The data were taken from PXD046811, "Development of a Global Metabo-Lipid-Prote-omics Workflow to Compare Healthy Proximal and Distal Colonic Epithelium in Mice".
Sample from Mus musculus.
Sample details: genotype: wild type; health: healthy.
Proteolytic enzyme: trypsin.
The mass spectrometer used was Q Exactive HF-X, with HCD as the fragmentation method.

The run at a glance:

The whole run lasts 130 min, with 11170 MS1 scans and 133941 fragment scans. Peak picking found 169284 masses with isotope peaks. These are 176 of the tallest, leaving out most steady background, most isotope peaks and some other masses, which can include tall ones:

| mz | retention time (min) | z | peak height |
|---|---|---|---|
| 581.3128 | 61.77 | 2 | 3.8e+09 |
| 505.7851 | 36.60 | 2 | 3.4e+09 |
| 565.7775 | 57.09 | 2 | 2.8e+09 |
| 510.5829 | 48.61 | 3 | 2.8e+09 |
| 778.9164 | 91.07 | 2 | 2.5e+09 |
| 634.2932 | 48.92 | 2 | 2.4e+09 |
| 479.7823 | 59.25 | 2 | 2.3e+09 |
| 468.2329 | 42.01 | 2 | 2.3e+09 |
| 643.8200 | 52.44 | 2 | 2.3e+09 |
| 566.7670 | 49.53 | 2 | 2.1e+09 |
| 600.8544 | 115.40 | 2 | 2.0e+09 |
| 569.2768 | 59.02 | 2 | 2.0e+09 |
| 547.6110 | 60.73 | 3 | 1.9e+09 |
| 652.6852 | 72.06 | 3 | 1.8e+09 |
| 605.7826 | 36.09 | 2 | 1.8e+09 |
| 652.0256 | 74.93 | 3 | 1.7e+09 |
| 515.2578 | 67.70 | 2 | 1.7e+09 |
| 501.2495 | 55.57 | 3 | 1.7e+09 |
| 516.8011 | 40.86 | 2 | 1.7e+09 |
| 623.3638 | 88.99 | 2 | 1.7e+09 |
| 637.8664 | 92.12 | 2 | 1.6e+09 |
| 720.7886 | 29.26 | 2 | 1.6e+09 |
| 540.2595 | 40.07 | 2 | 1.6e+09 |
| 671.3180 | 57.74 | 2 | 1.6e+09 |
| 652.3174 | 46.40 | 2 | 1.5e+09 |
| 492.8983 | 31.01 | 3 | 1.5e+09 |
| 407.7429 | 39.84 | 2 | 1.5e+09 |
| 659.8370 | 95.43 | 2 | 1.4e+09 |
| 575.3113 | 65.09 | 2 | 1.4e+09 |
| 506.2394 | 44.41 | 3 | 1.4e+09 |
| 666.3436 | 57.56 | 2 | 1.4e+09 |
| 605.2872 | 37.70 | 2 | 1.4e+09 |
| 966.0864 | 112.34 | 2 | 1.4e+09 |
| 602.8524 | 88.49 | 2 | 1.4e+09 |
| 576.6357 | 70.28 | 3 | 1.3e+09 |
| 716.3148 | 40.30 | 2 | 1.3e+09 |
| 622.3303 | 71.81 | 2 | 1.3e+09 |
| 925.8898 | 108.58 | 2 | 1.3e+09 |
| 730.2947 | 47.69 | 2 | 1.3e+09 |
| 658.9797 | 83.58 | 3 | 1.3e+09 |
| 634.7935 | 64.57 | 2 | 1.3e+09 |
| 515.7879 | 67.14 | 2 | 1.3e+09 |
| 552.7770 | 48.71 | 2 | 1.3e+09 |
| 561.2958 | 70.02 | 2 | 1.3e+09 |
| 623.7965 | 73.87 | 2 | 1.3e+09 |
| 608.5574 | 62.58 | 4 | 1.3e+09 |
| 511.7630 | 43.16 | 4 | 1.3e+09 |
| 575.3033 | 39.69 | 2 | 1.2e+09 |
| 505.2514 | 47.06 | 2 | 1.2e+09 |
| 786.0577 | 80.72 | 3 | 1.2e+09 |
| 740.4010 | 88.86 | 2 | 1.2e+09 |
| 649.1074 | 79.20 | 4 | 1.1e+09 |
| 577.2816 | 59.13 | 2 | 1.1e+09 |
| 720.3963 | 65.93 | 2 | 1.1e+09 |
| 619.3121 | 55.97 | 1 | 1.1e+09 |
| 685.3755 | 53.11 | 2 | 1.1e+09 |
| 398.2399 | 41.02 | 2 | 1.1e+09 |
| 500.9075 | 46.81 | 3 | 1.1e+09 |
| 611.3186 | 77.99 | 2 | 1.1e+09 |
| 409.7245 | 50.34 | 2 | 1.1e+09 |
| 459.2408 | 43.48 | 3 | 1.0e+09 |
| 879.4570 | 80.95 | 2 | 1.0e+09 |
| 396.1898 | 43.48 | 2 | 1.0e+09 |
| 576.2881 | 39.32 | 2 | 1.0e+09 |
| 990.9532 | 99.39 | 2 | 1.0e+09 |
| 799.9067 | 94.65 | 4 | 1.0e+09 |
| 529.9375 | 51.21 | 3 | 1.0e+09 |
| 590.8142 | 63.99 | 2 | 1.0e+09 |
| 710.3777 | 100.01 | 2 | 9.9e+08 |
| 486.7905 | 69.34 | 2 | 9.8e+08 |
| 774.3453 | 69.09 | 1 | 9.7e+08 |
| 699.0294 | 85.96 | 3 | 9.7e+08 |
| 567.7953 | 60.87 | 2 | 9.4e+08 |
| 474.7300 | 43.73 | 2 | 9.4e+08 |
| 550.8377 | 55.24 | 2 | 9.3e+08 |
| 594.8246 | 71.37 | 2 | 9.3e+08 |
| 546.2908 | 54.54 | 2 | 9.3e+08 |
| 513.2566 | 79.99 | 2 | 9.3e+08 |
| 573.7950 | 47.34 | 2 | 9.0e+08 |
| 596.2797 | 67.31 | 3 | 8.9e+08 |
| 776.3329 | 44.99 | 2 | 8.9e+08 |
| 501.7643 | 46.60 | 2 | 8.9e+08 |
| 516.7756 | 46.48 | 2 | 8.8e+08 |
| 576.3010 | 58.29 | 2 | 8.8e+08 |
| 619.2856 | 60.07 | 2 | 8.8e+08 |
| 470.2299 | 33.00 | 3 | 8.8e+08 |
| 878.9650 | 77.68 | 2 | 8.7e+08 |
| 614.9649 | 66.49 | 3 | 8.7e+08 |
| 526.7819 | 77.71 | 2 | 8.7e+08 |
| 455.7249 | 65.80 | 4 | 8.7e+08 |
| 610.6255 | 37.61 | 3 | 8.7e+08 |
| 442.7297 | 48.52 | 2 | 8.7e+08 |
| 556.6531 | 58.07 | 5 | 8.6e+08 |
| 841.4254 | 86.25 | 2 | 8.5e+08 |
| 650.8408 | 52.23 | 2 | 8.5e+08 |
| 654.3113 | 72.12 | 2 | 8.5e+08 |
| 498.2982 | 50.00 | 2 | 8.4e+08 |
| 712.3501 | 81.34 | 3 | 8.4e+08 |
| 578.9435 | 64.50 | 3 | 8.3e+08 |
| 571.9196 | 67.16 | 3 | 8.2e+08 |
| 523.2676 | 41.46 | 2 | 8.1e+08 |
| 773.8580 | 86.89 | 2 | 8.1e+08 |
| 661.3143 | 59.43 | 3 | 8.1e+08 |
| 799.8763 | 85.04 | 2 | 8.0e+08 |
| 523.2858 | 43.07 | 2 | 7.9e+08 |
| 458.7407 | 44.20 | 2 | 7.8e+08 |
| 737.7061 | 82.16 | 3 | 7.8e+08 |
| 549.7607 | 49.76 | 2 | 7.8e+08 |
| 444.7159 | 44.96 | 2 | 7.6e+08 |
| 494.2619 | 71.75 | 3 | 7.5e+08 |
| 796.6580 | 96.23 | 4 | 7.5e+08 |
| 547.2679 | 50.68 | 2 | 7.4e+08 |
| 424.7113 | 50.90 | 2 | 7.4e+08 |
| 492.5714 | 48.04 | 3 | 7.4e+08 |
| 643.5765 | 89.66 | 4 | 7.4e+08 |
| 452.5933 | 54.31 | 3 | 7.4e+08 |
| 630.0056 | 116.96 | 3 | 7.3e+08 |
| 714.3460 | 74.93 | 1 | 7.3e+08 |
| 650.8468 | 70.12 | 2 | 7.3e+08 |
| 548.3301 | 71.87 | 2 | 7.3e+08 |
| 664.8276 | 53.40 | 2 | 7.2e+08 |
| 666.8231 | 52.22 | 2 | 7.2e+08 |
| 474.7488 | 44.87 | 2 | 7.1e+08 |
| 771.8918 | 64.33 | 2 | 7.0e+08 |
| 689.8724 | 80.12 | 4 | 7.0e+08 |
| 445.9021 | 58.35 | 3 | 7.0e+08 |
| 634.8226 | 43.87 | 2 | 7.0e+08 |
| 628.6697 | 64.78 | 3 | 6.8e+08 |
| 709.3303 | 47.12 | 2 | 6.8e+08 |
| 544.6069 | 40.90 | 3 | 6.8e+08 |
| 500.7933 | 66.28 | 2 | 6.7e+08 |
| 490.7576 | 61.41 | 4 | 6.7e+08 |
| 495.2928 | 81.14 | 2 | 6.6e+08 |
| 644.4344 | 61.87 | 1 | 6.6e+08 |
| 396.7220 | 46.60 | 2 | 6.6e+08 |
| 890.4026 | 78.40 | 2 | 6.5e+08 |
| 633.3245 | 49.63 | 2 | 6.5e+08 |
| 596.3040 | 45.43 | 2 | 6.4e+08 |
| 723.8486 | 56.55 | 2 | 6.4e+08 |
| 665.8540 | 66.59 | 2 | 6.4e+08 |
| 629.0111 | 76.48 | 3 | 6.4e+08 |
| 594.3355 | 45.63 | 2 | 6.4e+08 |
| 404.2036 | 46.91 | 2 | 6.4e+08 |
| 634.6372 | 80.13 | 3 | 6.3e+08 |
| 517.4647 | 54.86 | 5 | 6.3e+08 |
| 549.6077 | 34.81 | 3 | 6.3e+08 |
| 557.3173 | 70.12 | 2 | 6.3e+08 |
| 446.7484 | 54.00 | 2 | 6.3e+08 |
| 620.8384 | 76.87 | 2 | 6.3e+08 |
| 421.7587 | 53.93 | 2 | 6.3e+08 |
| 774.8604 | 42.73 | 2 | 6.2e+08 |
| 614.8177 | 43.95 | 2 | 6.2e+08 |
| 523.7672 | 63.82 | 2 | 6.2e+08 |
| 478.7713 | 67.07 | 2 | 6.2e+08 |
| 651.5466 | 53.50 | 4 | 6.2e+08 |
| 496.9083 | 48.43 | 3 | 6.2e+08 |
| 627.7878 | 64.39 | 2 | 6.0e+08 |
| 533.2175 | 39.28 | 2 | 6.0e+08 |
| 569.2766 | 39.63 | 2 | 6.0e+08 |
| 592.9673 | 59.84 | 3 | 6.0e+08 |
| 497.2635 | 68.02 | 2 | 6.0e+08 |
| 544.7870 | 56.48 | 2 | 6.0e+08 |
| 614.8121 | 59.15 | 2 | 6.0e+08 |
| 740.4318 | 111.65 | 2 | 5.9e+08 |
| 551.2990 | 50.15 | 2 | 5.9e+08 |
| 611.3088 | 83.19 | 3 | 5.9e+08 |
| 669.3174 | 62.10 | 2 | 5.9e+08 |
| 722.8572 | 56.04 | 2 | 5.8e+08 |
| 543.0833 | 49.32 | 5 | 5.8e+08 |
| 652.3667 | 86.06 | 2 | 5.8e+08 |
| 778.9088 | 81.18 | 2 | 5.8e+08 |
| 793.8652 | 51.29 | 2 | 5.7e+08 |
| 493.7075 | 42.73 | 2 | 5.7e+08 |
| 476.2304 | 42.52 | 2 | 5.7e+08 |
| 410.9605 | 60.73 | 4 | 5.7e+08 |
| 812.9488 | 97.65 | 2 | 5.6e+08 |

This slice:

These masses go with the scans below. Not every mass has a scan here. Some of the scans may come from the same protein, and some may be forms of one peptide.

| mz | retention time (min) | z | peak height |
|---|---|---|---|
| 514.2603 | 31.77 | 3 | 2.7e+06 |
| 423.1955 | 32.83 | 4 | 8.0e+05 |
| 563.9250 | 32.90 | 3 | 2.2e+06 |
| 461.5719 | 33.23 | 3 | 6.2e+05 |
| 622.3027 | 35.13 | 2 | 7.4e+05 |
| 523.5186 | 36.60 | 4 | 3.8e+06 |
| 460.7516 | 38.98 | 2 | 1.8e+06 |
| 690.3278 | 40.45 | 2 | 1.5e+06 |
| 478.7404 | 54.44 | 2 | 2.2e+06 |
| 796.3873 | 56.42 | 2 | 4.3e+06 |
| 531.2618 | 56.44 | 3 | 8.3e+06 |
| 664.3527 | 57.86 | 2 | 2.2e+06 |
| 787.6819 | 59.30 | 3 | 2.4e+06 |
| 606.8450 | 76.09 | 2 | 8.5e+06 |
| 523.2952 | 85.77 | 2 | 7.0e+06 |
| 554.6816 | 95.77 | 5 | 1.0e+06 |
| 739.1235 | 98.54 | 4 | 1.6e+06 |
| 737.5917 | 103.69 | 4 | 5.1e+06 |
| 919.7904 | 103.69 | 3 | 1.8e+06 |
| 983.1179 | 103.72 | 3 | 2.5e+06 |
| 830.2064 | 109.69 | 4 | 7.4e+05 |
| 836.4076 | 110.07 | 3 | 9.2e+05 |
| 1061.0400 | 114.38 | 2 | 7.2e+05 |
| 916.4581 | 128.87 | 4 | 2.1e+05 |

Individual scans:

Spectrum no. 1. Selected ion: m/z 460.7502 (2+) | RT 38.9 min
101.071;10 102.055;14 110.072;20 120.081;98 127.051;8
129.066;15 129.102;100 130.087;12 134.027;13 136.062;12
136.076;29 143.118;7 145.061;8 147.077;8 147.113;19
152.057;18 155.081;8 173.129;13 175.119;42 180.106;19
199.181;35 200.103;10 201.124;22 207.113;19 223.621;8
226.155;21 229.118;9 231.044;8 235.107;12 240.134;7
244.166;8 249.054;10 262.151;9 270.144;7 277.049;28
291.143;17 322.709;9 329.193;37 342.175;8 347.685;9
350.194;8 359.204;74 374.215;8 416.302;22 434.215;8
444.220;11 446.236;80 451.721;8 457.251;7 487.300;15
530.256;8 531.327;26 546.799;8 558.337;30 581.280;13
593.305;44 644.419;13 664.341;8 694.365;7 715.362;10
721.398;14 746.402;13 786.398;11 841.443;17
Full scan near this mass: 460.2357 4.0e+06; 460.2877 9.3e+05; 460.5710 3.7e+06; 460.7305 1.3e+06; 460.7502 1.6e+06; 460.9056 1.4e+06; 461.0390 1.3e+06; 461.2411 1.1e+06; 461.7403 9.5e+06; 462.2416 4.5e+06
Top candidate: AGAYAIQAR 90%
From: Uncharacterized protein (1810009N02Rik, Q9D927)
Fragment assignments: 101.071: a2, 129.066: b2, 136.076: Imm-Y, 175.119: y1, 200.103: b3, 374.215: y3, 487.300: y4, 558.337: y5, 721.398: y6

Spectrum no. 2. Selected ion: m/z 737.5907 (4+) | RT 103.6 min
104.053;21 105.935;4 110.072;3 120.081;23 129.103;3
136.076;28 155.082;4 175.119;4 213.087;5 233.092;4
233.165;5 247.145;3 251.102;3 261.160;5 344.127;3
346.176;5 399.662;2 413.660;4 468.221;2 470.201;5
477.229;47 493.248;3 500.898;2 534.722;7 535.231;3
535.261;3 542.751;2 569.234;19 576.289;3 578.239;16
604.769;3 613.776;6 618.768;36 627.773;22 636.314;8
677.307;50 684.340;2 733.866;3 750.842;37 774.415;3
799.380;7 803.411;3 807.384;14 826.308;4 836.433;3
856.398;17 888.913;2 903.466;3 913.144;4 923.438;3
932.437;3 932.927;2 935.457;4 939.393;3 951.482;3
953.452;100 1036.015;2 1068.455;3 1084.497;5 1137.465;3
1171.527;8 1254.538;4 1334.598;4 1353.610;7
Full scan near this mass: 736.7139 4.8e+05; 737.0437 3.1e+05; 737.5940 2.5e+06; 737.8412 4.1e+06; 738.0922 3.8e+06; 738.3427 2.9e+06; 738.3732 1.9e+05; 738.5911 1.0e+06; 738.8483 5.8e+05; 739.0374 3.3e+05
Top candidate: HSHEGDYLESVVFIYSMPGYTC(cam)SIR 99%
From: Twinfilin-1 (Twf1, Q91YR1)
Fragment assignments: 104.053: Imm-M, 110.072: Imm-H, 120.081: Imm-F, 136.076: Imm-Y, 155.082: internal PG, 175.119: y1, 233.092: internal YS-18, 233.165: internal FI-28, 247.145: internal VF, 251.102: internal YS, 261.160: internal FI, 413.660: b7^2, 468.221: y8-18^2, 470.201: b8^2, 477.229: y8^2, 500.898: b13^3, 534.722: b9^2, 535.261: y4, 542.751: y9^2, 569.234: b10-18^2, 578.239: b10^2, 618.768: b11-18^2, 627.773: b11^2, 636.314: y5, 677.307: b12^2, 750.842: b13^2, 799.380: y6, 807.384: b14^2, 826.308: b7, 856.398: y7, 888.913: b15^2, 923.438: b16-18^2, 932.437: b16^2, 939.393: b8, 953.452: y8, 1084.497: y9, 1137.465: b10-18, 1171.527: y10, 1254.538: b11, 1334.598: y11, 1353.610: b12

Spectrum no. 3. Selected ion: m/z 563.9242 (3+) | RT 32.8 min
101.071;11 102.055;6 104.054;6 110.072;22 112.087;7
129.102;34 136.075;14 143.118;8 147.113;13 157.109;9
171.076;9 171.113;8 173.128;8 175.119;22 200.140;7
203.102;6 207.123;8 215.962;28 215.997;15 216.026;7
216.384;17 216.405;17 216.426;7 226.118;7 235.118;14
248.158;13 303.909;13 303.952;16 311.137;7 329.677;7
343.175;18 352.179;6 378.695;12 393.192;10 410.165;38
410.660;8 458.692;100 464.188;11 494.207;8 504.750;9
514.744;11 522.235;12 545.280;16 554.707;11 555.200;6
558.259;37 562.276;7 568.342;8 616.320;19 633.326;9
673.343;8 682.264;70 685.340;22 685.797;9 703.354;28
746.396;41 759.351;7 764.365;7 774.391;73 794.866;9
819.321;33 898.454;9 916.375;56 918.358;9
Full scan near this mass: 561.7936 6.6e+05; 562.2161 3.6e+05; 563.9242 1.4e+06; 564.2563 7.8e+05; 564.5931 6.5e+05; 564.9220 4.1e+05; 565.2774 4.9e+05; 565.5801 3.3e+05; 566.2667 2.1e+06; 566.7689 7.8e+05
Top candidate: RYPAGASAPHC(cam)EMSR 99%
From: Tapasin (Tapbp, Q9R233)
Fragment assignments: 102.055: Imm-E, 104.054: Imm-M, 110.072: Imm-H, 112.087: Imm-R-17, 136.075: Imm-Y, 157.109: y1-18, 175.119: y1, 207.123: internal PH-28, 226.118: internal PAG, 235.118: internal PH, 343.175: b7-18^2, 352.179: b7^2, 378.695: b8-18^2, 393.192: y3, 410.165: y6^2, 458.692: y7^2, 494.207: y8^2, 504.750: b10^2, 522.235: y4, 545.280: b5, 616.320: b6, 682.264: y5, 685.340: b7-18, 685.797: y13^2, 703.354: b7, 746.396: a8, 774.391: b8, 819.321: y6, 916.375: y7

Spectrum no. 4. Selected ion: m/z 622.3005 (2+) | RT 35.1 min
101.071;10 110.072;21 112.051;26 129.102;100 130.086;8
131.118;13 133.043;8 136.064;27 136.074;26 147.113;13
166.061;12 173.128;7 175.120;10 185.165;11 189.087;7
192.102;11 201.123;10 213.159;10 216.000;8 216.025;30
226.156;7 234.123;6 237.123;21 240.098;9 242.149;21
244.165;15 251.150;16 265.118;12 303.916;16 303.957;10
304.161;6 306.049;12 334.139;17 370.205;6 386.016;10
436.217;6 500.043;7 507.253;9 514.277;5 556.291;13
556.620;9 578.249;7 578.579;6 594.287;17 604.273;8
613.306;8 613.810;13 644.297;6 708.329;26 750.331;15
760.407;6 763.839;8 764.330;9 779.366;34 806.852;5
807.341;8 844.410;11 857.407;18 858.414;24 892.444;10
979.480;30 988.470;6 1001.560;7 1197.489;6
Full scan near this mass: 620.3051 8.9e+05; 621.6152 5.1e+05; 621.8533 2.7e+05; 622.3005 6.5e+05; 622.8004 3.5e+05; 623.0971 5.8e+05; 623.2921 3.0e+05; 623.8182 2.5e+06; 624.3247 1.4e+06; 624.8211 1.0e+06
Top candidate: YTSLANSASSSR 99%
From: Testis development-related protein (Tdrp, Q8C5P7)
Fragment assignments: 136.074: Imm-Y, 175.120: y1, 237.123: a2, 265.118: b2, 334.139: b3-18, 436.217: y4, 507.253: y5, 594.287: y6, 708.329: y7, 779.366: y8, 892.444: y9, 979.480: y10

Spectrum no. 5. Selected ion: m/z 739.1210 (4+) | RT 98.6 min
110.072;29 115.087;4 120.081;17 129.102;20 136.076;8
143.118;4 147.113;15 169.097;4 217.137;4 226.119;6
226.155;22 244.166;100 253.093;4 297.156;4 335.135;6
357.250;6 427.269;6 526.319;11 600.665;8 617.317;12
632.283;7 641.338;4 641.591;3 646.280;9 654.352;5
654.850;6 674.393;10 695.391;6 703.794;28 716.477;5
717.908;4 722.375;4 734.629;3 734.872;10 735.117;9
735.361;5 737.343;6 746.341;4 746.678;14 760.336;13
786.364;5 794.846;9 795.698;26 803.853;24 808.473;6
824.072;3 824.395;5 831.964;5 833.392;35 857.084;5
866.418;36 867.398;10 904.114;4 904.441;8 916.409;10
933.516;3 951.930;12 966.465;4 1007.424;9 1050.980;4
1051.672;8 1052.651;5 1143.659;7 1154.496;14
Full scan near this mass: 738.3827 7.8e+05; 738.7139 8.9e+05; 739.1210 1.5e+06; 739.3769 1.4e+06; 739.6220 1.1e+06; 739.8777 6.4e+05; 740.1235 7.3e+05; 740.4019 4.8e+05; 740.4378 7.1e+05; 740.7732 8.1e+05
Top candidate: FEDDRC(cam)LAFHDISPQAPTHFLVIPK 99%
From: Adenosine 5'-monophosphoramidase HINT1 (Hint1, P70349)
Fragment assignments: 110.072: Imm-H, 120.081: Imm-F, 129.102: y1-18, 147.113: y1, 169.097: internal AP, 226.119: internal PQ, 226.155: y2-18, 244.166: y2, 253.093: internal HD, 297.156: internal PQA, 357.250: y3, 427.269: y7^2, 526.319: y9^2, 600.665: y16^3, 641.338: y22^4, 641.591: y22^4 13C, 646.280: b10^2, 674.393: y12^2, 695.391: internal PTHFLV, 703.794: b11^2, 716.477: y6, 717.908: y13^2, 734.872: precursor-17^4, 735.117: precursor-17^4 13C, 735.361: precursor-17^4 13C2, 746.678: b19^3, 760.336: b12^2, 794.846: b13-18^2, 795.698: b20^3, 803.853: b13^2, 831.964: y15^2, 833.392: b21^3, 866.418: b22^3, 904.114: b23^3, 904.441: b23^3 13C, 916.409: b15^2, 951.930: b16^2, 1007.424: b8, 1050.980: b18^2, 1154.496: b9

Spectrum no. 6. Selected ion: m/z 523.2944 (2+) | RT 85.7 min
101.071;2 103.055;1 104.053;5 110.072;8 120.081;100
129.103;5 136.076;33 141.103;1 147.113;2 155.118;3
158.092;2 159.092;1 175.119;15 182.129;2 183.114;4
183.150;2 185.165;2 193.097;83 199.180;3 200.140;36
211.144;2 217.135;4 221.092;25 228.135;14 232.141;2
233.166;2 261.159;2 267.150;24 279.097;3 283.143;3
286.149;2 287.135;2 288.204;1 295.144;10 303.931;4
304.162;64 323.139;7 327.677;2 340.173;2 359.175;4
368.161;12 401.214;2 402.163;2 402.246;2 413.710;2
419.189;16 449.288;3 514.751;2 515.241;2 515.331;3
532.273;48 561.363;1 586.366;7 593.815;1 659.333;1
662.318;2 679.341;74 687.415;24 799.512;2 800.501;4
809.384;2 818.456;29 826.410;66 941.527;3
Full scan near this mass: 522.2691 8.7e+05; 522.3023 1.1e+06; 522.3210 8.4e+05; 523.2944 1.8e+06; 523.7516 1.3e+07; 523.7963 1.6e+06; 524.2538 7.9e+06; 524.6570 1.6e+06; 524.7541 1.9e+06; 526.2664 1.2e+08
Top candidate: NLMTALNIR 99%
From: Beta-galactosidase (Glb1, P23780)
Fragment assignments: 104.053: Imm-M, 158.092: y1-17, 175.119: y1, 200.140: a2, 228.135: b2, 288.204: y2, 359.175: b3, 401.214: y7-17^2, 402.246: y3, 515.331: y4, 586.366: y5, 687.415: y6, 818.456: y7
Probably mixed in: GYFFLDER [z=2] - 221.092: b2, 304.162: y2, 368.161: b3, 419.189: y3, 532.273: y4, 679.341: y5, 826.410: y6

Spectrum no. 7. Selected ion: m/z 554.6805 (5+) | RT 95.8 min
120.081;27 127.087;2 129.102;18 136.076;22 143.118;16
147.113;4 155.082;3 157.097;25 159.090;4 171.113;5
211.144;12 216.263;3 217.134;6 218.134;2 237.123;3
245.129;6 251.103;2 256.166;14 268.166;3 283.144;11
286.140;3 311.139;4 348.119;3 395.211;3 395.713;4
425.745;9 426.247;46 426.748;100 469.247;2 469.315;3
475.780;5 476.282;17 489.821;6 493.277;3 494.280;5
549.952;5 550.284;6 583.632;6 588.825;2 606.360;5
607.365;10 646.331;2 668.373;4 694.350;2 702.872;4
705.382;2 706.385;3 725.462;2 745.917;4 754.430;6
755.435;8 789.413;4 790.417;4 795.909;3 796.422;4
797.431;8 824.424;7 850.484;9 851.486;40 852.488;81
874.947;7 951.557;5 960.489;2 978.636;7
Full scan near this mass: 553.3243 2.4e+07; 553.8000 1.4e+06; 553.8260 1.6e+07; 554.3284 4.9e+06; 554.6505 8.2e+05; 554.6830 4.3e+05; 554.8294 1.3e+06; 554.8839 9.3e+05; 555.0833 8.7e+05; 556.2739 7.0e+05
Top candidate: GPLINSEFYTGWLDHWGKPHSTVK 90%
From: Beta-galactosidase (Glb1, P23780)
Fragment assignments: 120.081: Imm-F, 127.087: a2, 129.102: y1-18, 136.076: Imm-Y, 147.113: y1, 155.082: b2, 159.090: Imm-W, 268.166: b3, 549.952: y14^3, 550.284: y14^3 13C, 583.632: y15^3, 646.331: y11^2, 668.373: y6, 702.872: y12^2, 795.909: y13^2, 824.424: y14^2, 874.947: y15^2
Probably mixed in: GVVPFIFQAK [z=2] - 157.097: b2, 256.166: b3, 493.277: y4, 606.360: y5, 850.484: y7

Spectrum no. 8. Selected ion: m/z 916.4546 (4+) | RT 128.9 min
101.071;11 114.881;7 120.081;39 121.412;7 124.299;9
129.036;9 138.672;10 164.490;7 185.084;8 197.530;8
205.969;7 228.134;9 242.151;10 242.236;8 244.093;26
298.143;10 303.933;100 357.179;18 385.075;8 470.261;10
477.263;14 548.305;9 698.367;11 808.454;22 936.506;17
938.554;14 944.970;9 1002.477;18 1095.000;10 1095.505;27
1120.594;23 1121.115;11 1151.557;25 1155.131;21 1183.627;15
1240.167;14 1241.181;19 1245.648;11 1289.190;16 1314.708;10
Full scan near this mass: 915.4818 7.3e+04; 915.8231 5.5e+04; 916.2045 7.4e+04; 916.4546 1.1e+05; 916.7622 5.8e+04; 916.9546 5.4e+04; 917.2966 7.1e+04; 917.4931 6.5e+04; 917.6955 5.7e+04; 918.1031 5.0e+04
Top candidate: DQILAGAPEAFFVLNADVC(cam)SDFPLSAMLEAHRR isolated at M+2 85%
From: Mannose-1-phosphate guanylyltransferase regulatory subunit alpha (Gmppa, Q922H4)
Fragment assignments: 101.071: Imm-Q, 120.081: Imm-F, 242.151: internal LAG, 244.093: b2, 298.143: internal APE, 357.179: b3, 470.261: b4, 944.970: y16^2, 1002.477: y17^2, 1095.000: y19^2, 1095.505: y19^2 13C, 1151.557: y20^2, 1183.627: y10

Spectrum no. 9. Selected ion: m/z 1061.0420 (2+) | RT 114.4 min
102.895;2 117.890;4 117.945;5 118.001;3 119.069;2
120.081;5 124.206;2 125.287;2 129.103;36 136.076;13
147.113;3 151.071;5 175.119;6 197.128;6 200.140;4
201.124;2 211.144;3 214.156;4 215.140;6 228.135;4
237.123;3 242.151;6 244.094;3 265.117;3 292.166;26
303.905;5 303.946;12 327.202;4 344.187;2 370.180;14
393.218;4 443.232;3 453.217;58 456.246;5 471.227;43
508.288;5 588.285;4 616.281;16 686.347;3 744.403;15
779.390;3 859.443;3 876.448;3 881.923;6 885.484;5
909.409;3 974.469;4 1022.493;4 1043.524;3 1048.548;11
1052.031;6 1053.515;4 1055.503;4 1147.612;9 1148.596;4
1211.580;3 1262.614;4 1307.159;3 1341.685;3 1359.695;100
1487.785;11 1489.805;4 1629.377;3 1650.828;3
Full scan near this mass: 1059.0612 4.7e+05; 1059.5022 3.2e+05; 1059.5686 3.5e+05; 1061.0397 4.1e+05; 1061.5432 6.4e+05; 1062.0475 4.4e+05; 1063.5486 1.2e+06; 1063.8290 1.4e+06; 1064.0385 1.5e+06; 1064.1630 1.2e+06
Top candidate: C(pyrocam)LLTYKPDVYTYLGIYR 70%
From: UPF0696 protein C11orf68 homolog (Bles03, Q8VD62), if the peptide is right
Fragment assignments: 136.076: Imm-Y, 175.119: y1, 197.128: internal LT-18, 215.140: internal LT, 237.123: internal TY-28, 265.117: internal TY, 292.166: internal YK, 370.180: b3, 443.232: a4, 453.217: b4-18, 471.227: b4, 508.288: y4, 616.281: b5-18, 744.403: y12^2, 859.443: b7, 876.448: y14^2, 885.484: y7, 974.469: b8, 1048.548: y8, 1052.031: precursor-18^2, 1147.612: y9, 1341.685: y11-18, 1359.695: y11, 1487.785: y12

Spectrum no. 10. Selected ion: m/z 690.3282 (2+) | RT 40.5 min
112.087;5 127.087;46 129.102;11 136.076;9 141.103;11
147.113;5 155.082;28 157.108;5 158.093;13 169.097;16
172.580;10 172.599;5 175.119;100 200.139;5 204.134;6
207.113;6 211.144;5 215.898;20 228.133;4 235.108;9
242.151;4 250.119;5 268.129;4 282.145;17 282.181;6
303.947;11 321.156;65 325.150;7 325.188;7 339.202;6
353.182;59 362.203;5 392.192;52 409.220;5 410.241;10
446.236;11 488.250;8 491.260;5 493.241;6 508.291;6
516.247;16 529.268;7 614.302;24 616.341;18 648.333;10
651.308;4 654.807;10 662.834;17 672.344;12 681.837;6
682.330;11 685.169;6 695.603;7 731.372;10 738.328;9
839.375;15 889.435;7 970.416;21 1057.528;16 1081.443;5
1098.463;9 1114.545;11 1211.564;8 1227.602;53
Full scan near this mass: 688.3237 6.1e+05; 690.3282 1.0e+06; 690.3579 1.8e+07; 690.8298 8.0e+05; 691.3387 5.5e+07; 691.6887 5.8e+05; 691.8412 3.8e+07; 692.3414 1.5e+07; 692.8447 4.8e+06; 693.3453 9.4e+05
Top candidate: APLQMTSSSDSAGK 90%
From: Coiled-coil domain-containing protein 9B (Ccdc9b, A3KGF9)
Fragment assignments: 129.102: y1-18, 141.103: a2, 147.113: y1, 169.097: b2, 204.134: y2, 282.181: b3, 362.203: y4, 410.241: b4, 654.807: y13^2, 738.328: y8, 839.375: y9, 970.416: y10, 1081.443: y11-17, 1211.564: y12

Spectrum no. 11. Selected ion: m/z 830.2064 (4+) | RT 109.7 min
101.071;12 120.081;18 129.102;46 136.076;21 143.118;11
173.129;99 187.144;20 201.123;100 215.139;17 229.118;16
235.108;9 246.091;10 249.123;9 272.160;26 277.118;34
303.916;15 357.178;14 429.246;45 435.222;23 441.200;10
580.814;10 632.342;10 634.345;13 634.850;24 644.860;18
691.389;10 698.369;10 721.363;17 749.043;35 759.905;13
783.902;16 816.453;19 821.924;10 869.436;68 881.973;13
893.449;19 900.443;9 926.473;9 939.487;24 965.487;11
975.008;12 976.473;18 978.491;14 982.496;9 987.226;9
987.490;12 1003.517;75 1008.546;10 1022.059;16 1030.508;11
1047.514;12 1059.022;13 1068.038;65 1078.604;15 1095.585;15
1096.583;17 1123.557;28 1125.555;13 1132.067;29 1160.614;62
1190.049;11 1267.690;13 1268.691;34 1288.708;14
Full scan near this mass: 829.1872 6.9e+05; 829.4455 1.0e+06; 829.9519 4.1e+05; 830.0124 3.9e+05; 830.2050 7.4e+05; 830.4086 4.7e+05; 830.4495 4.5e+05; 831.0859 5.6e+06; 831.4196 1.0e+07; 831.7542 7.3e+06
Top candidate: KQLNYVQLEIDIKNETIILANTENTELR isolated at M+2 60%
From: Twinfilin-1 (Twf1, Q91YR1), if the peptide is right
Fragment assignments: 101.071: Imm-Q, 120.081: b2-18^2, 136.076: Imm-Y, 632.342: y5, 976.473: y8, 1022.059: b17^2, 1047.514: y9, 1078.604: b18^2

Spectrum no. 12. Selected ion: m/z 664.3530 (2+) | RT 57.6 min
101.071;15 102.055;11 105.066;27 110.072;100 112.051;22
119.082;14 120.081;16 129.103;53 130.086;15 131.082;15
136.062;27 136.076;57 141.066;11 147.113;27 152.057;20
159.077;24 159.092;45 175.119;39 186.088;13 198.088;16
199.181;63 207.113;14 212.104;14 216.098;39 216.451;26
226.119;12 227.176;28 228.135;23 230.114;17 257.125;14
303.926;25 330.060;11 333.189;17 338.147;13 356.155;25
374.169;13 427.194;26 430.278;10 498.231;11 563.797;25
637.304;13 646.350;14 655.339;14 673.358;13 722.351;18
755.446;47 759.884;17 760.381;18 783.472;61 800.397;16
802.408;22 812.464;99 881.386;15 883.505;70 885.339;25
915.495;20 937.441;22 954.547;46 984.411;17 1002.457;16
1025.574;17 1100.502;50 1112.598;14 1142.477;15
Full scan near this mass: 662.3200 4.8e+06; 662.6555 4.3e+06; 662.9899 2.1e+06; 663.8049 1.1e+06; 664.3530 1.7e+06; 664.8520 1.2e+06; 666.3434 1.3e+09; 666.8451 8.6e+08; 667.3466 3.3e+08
Top candidate: SAGSAAAGPVEAAIR 99%
From: BolA-like protein 1 (Bola1, Q9D8S9)
Fragment assignments: 102.055: Imm-E, 131.082: a2, 141.066: b2-18, 159.077: b2, 175.119: y1, 198.088: b3-18, 212.104: internal SAA-18, 216.098: b3, 226.119: internal AGP, 230.114: internal SAA, 356.155: b5-18, 374.169: b5, 427.194: b6-18, 430.278: y4, 498.231: b7-18, 655.339: precursor-18^2, 755.446: y7, 812.464: y8, 883.505: y9, 954.547: y10, 1025.574: y11, 1112.598: y12

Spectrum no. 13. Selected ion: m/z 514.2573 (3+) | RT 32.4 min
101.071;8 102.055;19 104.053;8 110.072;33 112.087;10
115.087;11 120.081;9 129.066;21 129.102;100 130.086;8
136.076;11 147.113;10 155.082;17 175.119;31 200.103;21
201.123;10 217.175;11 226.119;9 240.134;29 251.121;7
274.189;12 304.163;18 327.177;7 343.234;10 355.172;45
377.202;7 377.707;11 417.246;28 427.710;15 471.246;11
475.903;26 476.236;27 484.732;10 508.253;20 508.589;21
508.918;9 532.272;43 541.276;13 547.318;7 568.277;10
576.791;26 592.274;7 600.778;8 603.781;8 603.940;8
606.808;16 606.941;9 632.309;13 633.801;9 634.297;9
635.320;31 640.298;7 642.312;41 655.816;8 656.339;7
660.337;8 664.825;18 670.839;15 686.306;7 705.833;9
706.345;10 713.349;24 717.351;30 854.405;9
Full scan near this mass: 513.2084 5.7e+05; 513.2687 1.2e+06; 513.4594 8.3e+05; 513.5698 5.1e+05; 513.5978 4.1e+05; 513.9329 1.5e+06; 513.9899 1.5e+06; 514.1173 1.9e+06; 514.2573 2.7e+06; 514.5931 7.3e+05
Top candidate: EKMALNHGEEQVR 99%
From: Bisphosphoglycerate mutase (Bpgm, P15327)
Fragment assignments: 101.071: Imm-Q, 102.055: a1, 104.053: Imm-M, 110.072: Imm-H, 112.087: Imm-R-17, 175.119: y1, 240.134: b2-18, 274.189: y2, 427.710: y7^2, 471.246: y12^3, 484.732: y8^2, 508.253: precursor-18^3, 508.589: precursor-17^3, 532.272: y9-18^2, 541.276: y9^2, 568.277: y10-17^2, 576.791: y10^2, 633.801: y11-17^2, 634.297: b11^2, 642.312: y11^2, 660.337: y5, 706.345: y12^2, 717.351: y6, 854.405: y7

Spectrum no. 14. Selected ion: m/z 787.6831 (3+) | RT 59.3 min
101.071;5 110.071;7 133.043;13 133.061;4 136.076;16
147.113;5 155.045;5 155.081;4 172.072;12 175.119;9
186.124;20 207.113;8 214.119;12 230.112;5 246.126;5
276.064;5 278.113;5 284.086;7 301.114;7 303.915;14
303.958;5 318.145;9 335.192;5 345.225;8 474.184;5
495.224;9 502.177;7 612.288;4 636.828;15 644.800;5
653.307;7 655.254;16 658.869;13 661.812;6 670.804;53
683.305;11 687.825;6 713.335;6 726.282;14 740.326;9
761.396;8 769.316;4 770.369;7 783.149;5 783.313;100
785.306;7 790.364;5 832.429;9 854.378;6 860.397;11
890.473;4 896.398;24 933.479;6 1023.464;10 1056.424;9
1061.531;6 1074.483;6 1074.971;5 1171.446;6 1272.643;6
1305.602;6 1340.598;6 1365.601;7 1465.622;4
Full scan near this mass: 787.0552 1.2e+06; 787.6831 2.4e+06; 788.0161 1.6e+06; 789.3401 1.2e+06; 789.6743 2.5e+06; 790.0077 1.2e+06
Top candidate: GNEPIHLATQEDC(cam)IGAC(cam)C(cam)STK 99%
From: MANSC domain-containing protein 1 (Mansc1, Q9CR33)
Fragment assignments: 101.071: Imm-Q, 110.071: Imm-H, 133.043: Imm-C(cam), 147.113: y1, 155.045: b2-17, 172.072: b2, 230.112: internal TQ, 276.064: internal DC(cam), 284.086: b3-17, 301.114: b3, 335.192: y3, 474.184: internal TQED, 495.224: y4, 644.800: b12-17^2, 653.307: b12^2, 655.254: y5, 761.396: b7, 783.313: y7, 832.429: b8, 896.398: y8, 933.479: b9, 1056.424: y9, 1061.531: b10, 1171.446: y10, 1305.602: b12, 1465.622: b13

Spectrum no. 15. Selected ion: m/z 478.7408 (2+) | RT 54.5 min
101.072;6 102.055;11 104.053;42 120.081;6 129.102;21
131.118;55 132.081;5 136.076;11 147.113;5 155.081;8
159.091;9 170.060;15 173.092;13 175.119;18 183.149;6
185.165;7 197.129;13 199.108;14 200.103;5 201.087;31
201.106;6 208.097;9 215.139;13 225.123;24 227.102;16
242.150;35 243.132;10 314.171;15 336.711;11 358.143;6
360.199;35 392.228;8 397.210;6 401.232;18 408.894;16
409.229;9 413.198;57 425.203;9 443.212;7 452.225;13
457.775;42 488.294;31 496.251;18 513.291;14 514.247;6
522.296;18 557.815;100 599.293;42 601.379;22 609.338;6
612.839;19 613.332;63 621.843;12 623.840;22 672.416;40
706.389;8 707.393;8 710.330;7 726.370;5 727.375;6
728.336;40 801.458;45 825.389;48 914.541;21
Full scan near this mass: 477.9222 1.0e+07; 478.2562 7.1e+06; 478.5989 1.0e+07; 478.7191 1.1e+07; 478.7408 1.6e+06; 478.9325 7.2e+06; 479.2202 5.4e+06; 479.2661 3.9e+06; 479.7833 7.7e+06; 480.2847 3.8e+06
Top candidate: ELQEFYK 35%
From: CD9 antigen (Cd9, P40240), if the peptide is right
Fragment assignments: 101.072: Imm-Q, 102.055: a1, 120.081: Imm-F, 129.102: y1-18, 136.076: Imm-Y, 147.113: y1, 215.139: a2, 225.123: b2-18, 243.132: b2

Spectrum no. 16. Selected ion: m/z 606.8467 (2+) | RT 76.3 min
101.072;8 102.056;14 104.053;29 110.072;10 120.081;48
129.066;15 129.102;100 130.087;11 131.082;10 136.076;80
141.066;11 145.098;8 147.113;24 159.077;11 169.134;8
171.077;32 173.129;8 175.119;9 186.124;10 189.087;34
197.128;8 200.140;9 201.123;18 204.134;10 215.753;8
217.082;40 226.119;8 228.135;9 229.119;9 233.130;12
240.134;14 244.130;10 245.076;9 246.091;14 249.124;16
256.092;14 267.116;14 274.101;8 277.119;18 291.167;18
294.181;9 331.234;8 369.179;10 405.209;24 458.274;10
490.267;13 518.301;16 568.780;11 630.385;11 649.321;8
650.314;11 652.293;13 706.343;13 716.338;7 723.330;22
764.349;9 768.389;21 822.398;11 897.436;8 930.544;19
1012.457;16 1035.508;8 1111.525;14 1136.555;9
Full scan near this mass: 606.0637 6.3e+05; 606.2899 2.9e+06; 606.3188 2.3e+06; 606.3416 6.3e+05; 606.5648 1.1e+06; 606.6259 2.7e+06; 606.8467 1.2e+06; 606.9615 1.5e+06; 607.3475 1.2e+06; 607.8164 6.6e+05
Top candidate: (pyro)-QKETLEAVLAK 90%
From: L-fucose kinase (Fcsk, Q7TMC8)
Fragment assignments: 101.072: Imm-Q, 102.056: Imm-E, 129.102: y1-18, 130.087: y1-17, 147.113: y1, 200.140: y2-18, 201.123: y2-17, 240.134: b2, 331.234: y3, 369.179: b3, 630.385: y6
Probably mixed in: TDFDKVVDEYSLNSGK [z=3] - 204.134: y2, 217.082: b2, 291.167: y3, 405.209: y4, 706.343: b6, 768.389: y7, 897.436: y8, 1012.457: y9, 1111.525: y10

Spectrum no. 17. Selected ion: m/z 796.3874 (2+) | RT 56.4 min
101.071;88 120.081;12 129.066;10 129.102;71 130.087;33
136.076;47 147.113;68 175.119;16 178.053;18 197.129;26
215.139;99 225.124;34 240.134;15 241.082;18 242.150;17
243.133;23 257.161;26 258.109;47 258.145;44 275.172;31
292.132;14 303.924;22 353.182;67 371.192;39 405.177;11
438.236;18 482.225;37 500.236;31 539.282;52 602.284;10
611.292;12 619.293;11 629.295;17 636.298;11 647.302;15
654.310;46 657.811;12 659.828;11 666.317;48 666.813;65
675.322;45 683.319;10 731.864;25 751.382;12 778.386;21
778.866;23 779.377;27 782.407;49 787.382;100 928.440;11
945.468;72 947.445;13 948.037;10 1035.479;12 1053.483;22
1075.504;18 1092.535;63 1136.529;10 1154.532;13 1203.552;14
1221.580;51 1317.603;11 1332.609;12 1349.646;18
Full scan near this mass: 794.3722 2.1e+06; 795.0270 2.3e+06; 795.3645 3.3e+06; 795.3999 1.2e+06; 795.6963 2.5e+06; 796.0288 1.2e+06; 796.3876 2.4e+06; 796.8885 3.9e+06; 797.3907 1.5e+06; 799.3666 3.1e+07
Top candidate: ELQEFYKDTYQK 99%
From: CD9 antigen (Cd9, P40240)
Fragment assignments: 101.071: Imm-Q, 120.081: Imm-F, 129.102: y1-18, 130.087: y1-17, 136.076: Imm-Y, 147.113: y1, 215.139: a2, 225.124: b2-18, 242.150: internal LQ, 243.133: b2, 257.161: y2-18, 258.109: internal QE, 258.145: y2-17, 275.172: y2, 292.132: internal YQ, 353.182: b3-18, 371.192: b3, 405.177: internal QEF, 438.236: y3, 482.225: b4-18, 500.236: b4, 539.282: y4, 602.284: y9-18^2, 611.292: y9^2, 629.295: b5-18, 636.298: y5-18, 647.302: b5, 654.310: y5, 666.317: y10-18^2, 666.813: y10-17^2, 675.322: y10^2, 731.864: y11^2, 782.407: y6, 787.382: precursor-18^2, 928.440: y7-17, 945.468: y7, 1035.479: b8-18, 1053.483: b8, 1075.504: y8-17, 1092.535: y8, 1136.529: b9-18, 1154.532: b9, 1221.580: y9, 1317.603: b10, 1332.609: y10-17, 1349.646: y10

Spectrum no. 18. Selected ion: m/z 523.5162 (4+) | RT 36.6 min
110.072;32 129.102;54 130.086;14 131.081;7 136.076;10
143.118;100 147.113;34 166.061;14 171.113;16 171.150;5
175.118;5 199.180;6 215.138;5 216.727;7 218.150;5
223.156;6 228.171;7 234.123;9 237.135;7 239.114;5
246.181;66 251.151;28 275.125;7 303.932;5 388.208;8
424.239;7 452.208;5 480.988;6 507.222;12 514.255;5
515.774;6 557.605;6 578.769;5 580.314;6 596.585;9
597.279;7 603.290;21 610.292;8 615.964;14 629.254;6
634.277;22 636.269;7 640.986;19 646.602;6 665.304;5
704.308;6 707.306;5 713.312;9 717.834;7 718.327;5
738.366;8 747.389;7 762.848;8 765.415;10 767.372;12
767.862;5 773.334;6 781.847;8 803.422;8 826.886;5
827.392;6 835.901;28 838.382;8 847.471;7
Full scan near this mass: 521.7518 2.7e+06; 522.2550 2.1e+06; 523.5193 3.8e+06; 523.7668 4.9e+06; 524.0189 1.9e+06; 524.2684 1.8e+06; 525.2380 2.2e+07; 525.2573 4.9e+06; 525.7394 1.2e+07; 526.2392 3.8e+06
Top candidate: GIIHHVC(cam)DEHKEFKDVK 99%
From: DEP domain-containing mTOR-interacting protein (Deptor, Q570Y9)
Fragment assignments: 110.072: Imm-H, 129.102: y1-18, 130.086: y1-17, 143.118: a2, 147.113: y1, 171.113: b2, 223.156: internal IH-28, 228.171: y2-18, 237.135: internal HV, 246.181: y2, 251.151: internal IH, 275.125: internal HH, 388.208: internal IHH, 480.988: y15^4, 557.605: y13^3, 580.314: y9^2, 603.290: y14^3, 615.964: b15^3, 640.986: y15^3, 717.834: y11^2, 765.415: y6, 767.372: y12^2, 827.392: y13-17^2, 835.901: y13^2

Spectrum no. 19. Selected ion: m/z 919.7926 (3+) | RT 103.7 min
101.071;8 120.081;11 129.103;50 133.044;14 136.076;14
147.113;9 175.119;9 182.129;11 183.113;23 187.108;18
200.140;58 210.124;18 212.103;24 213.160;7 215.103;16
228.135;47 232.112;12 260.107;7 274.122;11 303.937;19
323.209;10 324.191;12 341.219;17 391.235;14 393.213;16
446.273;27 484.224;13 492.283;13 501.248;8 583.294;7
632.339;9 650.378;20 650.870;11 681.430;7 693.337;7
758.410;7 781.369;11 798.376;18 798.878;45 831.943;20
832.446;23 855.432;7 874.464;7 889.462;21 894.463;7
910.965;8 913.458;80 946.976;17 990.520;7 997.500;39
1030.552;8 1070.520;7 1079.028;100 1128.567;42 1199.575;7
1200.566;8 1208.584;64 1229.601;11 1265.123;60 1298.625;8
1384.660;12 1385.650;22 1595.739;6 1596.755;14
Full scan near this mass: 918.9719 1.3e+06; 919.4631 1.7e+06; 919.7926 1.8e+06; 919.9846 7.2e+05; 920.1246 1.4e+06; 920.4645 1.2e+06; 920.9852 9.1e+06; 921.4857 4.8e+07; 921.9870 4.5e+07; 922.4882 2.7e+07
Top candidate: QVIC(cam)VYTDDFTDRLGVLEADSAIR isolated at M+1 99%
From: UPF0696 protein C11orf68 homolog (Bles03, Q8VD62)
Fragment assignments: 101.071: a1, 120.081: Imm-F, 133.044: Imm-C(cam), 136.076: Imm-Y, 175.119: y1, 200.140: a2, 210.124: b2-18, 213.160: internal VI, 228.135: b2, 232.112: internal C(cam)V-28, 260.107: internal C(cam)V, 274.122: internal IC(cam), 323.209: b3-18, 324.191: b3-17, 341.219: b3, 446.273: y4, 484.224: b4-17, 501.248: b4, 583.294: b5-17, 632.339: y6, 650.378: y12^2, 758.410: y14^2, 798.376: b13-18^2, 798.878: b13-18^2 13C, 831.943: y15^2, 832.446: y15^2 13C, 874.464: y8, 889.462: y16^2, 913.458: precursor-18^3, 946.976: y17^2, 997.500: y18^2, 1030.552: y10, 1070.520: y19-17^2, 1079.028: y19^2, 1128.567: y20^2, 1199.575: b21^2, 1208.584: y21^2, 1265.123: y22^2, 1595.739: b13-18, 1596.755: b13-18 13C

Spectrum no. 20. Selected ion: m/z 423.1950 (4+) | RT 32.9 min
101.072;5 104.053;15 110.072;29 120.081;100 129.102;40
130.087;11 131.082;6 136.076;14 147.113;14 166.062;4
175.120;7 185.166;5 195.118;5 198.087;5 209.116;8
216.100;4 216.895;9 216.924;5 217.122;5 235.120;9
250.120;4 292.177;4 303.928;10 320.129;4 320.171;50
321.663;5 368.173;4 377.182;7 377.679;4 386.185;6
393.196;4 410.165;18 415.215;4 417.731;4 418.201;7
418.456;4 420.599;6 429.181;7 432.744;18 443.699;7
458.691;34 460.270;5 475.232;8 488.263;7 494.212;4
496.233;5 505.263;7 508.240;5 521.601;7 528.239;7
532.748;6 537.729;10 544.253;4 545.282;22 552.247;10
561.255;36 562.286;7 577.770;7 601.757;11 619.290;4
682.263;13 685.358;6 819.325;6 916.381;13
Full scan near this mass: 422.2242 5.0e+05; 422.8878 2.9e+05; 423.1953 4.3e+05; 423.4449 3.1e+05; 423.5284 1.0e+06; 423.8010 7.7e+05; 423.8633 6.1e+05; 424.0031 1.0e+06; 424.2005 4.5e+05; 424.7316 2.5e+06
Same neutral mass as scan 3, at another charge and at about the same time. Shared peaks include scan 3's y1, y3, y5, y6, y6^2, y7, y7^2 and y8^2.
Top candidate: RYPAGASAPHC(cam)EMSR 99%
From: Tapasin (Tapbp, Q9R233)
Fragment assignments: 104.053: Imm-M, 110.072: Imm-H, 136.076: Imm-Y, 175.120: y1, 198.087: internal GAS-18, 209.116: b3^2, 216.100: internal GAS, 292.177: a2, 320.171: b2, 393.196: y3, 410.165: y6^2, 458.691: y7^2, 460.270: a4, 488.263: b4, 494.212: y8^2, 537.729: y9^2, 545.282: b5, 601.757: y11^2, 682.263: y5, 819.325: y6, 916.381: y7

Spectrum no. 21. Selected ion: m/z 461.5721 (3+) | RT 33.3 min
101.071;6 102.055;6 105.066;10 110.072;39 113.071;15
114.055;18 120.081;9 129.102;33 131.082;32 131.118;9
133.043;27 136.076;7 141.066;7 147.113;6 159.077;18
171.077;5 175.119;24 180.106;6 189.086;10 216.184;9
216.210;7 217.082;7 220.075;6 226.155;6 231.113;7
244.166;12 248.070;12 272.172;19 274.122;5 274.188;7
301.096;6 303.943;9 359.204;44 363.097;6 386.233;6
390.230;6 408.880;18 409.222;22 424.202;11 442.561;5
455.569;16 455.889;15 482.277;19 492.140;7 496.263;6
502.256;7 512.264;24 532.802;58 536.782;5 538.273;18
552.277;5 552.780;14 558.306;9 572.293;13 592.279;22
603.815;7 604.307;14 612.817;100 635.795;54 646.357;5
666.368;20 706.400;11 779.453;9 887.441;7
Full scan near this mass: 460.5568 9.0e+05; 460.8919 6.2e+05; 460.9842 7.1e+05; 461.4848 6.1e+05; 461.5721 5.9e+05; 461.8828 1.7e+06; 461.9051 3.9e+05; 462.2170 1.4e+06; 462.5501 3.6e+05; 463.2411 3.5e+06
Top candidate: GTC(cam)TTRPIHPSR 99%
From: NIF3-like protein 1 (Nif3l1, Q9EQ80)
Fragment assignments: 110.072: Imm-H, 131.082: a2, 133.043: Imm-C(cam), 141.066: b2-18, 159.077: b2, 175.119: y1, 180.106: y3^2, 301.096: b3-18, 359.204: y3, 408.880: y10^3, 442.561: y11^3, 455.569: precursor-18^3, 482.277: y8^2, 496.263: y4, 532.802: y9^2, 552.277: b10-18^2, 603.815: y10-18^2, 604.307: y10-17^2, 612.817: y10^2, 706.400: y6, 887.441: b8

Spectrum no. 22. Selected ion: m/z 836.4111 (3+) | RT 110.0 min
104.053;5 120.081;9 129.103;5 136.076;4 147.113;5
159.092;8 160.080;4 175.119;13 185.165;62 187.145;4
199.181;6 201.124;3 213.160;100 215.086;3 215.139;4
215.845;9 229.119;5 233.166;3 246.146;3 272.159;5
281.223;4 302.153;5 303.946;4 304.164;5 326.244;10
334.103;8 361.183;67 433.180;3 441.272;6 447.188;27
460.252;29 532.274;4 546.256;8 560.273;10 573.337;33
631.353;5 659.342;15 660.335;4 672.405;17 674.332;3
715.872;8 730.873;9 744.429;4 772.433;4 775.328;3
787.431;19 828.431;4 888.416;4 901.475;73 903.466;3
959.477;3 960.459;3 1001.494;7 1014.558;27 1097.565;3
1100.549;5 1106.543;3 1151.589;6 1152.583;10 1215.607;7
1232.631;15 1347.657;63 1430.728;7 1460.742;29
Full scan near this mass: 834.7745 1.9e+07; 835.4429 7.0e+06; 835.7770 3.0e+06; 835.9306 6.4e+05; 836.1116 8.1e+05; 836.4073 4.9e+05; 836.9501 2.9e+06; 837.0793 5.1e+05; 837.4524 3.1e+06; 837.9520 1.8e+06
Top candidate: MTAGNVAMVMAPNLFMC(cam)HTLGLK 60%
From: Rho GTPase-activating protein 18 (Arhgap18, Q8K0Q5), if the peptide is right
Fragment assignments: 104.053: Imm-M, 120.081: Imm-F, 129.103: y1-18, 147.113: y1, 215.086: b2-18, 715.872: y12^2, 828.431: y7, 959.477: y8, 1106.543: y9, 1430.728: y12

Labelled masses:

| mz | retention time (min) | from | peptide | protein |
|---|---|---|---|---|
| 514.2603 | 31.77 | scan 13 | EKMALNHGEEQVR | Bpgm |
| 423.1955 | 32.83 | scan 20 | RYPAGASAPHC(cam)EMSR | Tapbp |
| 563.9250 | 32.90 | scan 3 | RYPAGASAPHC(cam)EMSR | Tapbp |
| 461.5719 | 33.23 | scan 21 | GTC(cam)TTRPIHPSR | Nif3l1 |
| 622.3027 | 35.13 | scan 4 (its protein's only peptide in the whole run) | YTSLANSASSSR | Tdrp (rests on one peptide) |
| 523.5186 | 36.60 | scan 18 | GIIHHVC(cam)DEHKEFKDVK | Deptor |
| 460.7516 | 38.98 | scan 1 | AGAYAIQAR | Uncharacterized protein (Q9D927) |
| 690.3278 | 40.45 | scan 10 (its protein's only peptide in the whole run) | APLQMTSSSDSAGK | Ccdc9b (rests on one peptide) |
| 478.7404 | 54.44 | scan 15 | ELQEFYK (only a guess) | Cd9, if the peptide is right |
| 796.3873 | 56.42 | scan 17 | ELQEFYKDTYQK | Cd9 |
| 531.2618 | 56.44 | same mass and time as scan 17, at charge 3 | ELQEFYKDTYQK | Cd9 |
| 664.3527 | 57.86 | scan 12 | SAGSAAAGPVEAAIR | Bola1 |
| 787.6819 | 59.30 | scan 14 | GNEPIHLATQEDC(cam)IGAC(cam)C(cam)STK | Mansc1 |
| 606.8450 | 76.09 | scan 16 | (pyro)-QKETLEAVLAK | Fcsk |
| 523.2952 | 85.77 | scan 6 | NLMTALNIR | Glb1 |
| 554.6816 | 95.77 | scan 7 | GPLINSEFYTGWLDHWGKPHSTVK | Glb1 |
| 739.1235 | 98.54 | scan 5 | FEDDRC(cam)LAFHDISPQAPTHFLVIPK | Hint1 |
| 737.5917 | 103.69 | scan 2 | HSHEGDYLESVVFIYSMPGYTC(cam)SIR | Twf1 |
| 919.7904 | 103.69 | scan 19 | QVIC(cam)VYTDDFTDRLGVLEADSAIR isolated at M+1 | Bles03 |
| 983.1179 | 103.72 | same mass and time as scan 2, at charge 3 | HSHEGDYLESVVFIYSMPGYTC(cam)SIR | Twf1 |
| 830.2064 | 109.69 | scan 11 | KQLNYVQLEIDIKNETIILANTENTELR isolated at M+2 (uncertain) | Twf1, if the peptide is right |
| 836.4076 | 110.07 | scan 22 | MTAGNVAMVMAPNLFMC(cam)HTLGLK (uncertain) | Arhgap18, if the peptide is right |
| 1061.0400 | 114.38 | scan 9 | C(pyrocam)LLTYKPDVYTYLGIYR (uncertain) | Bles03, if the peptide is right |
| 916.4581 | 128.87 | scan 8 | DQILAGAPEAFFVLNADVC(cam)SDFPLSAMLEAHRR isolated at M+2 | Gmppa |

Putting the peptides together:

- Scans 6 and 7: 2 peptides of Beta-galactosidase (Glb1, P23780). These scans cover residues 263-286 and 460-468 of its 647 residues.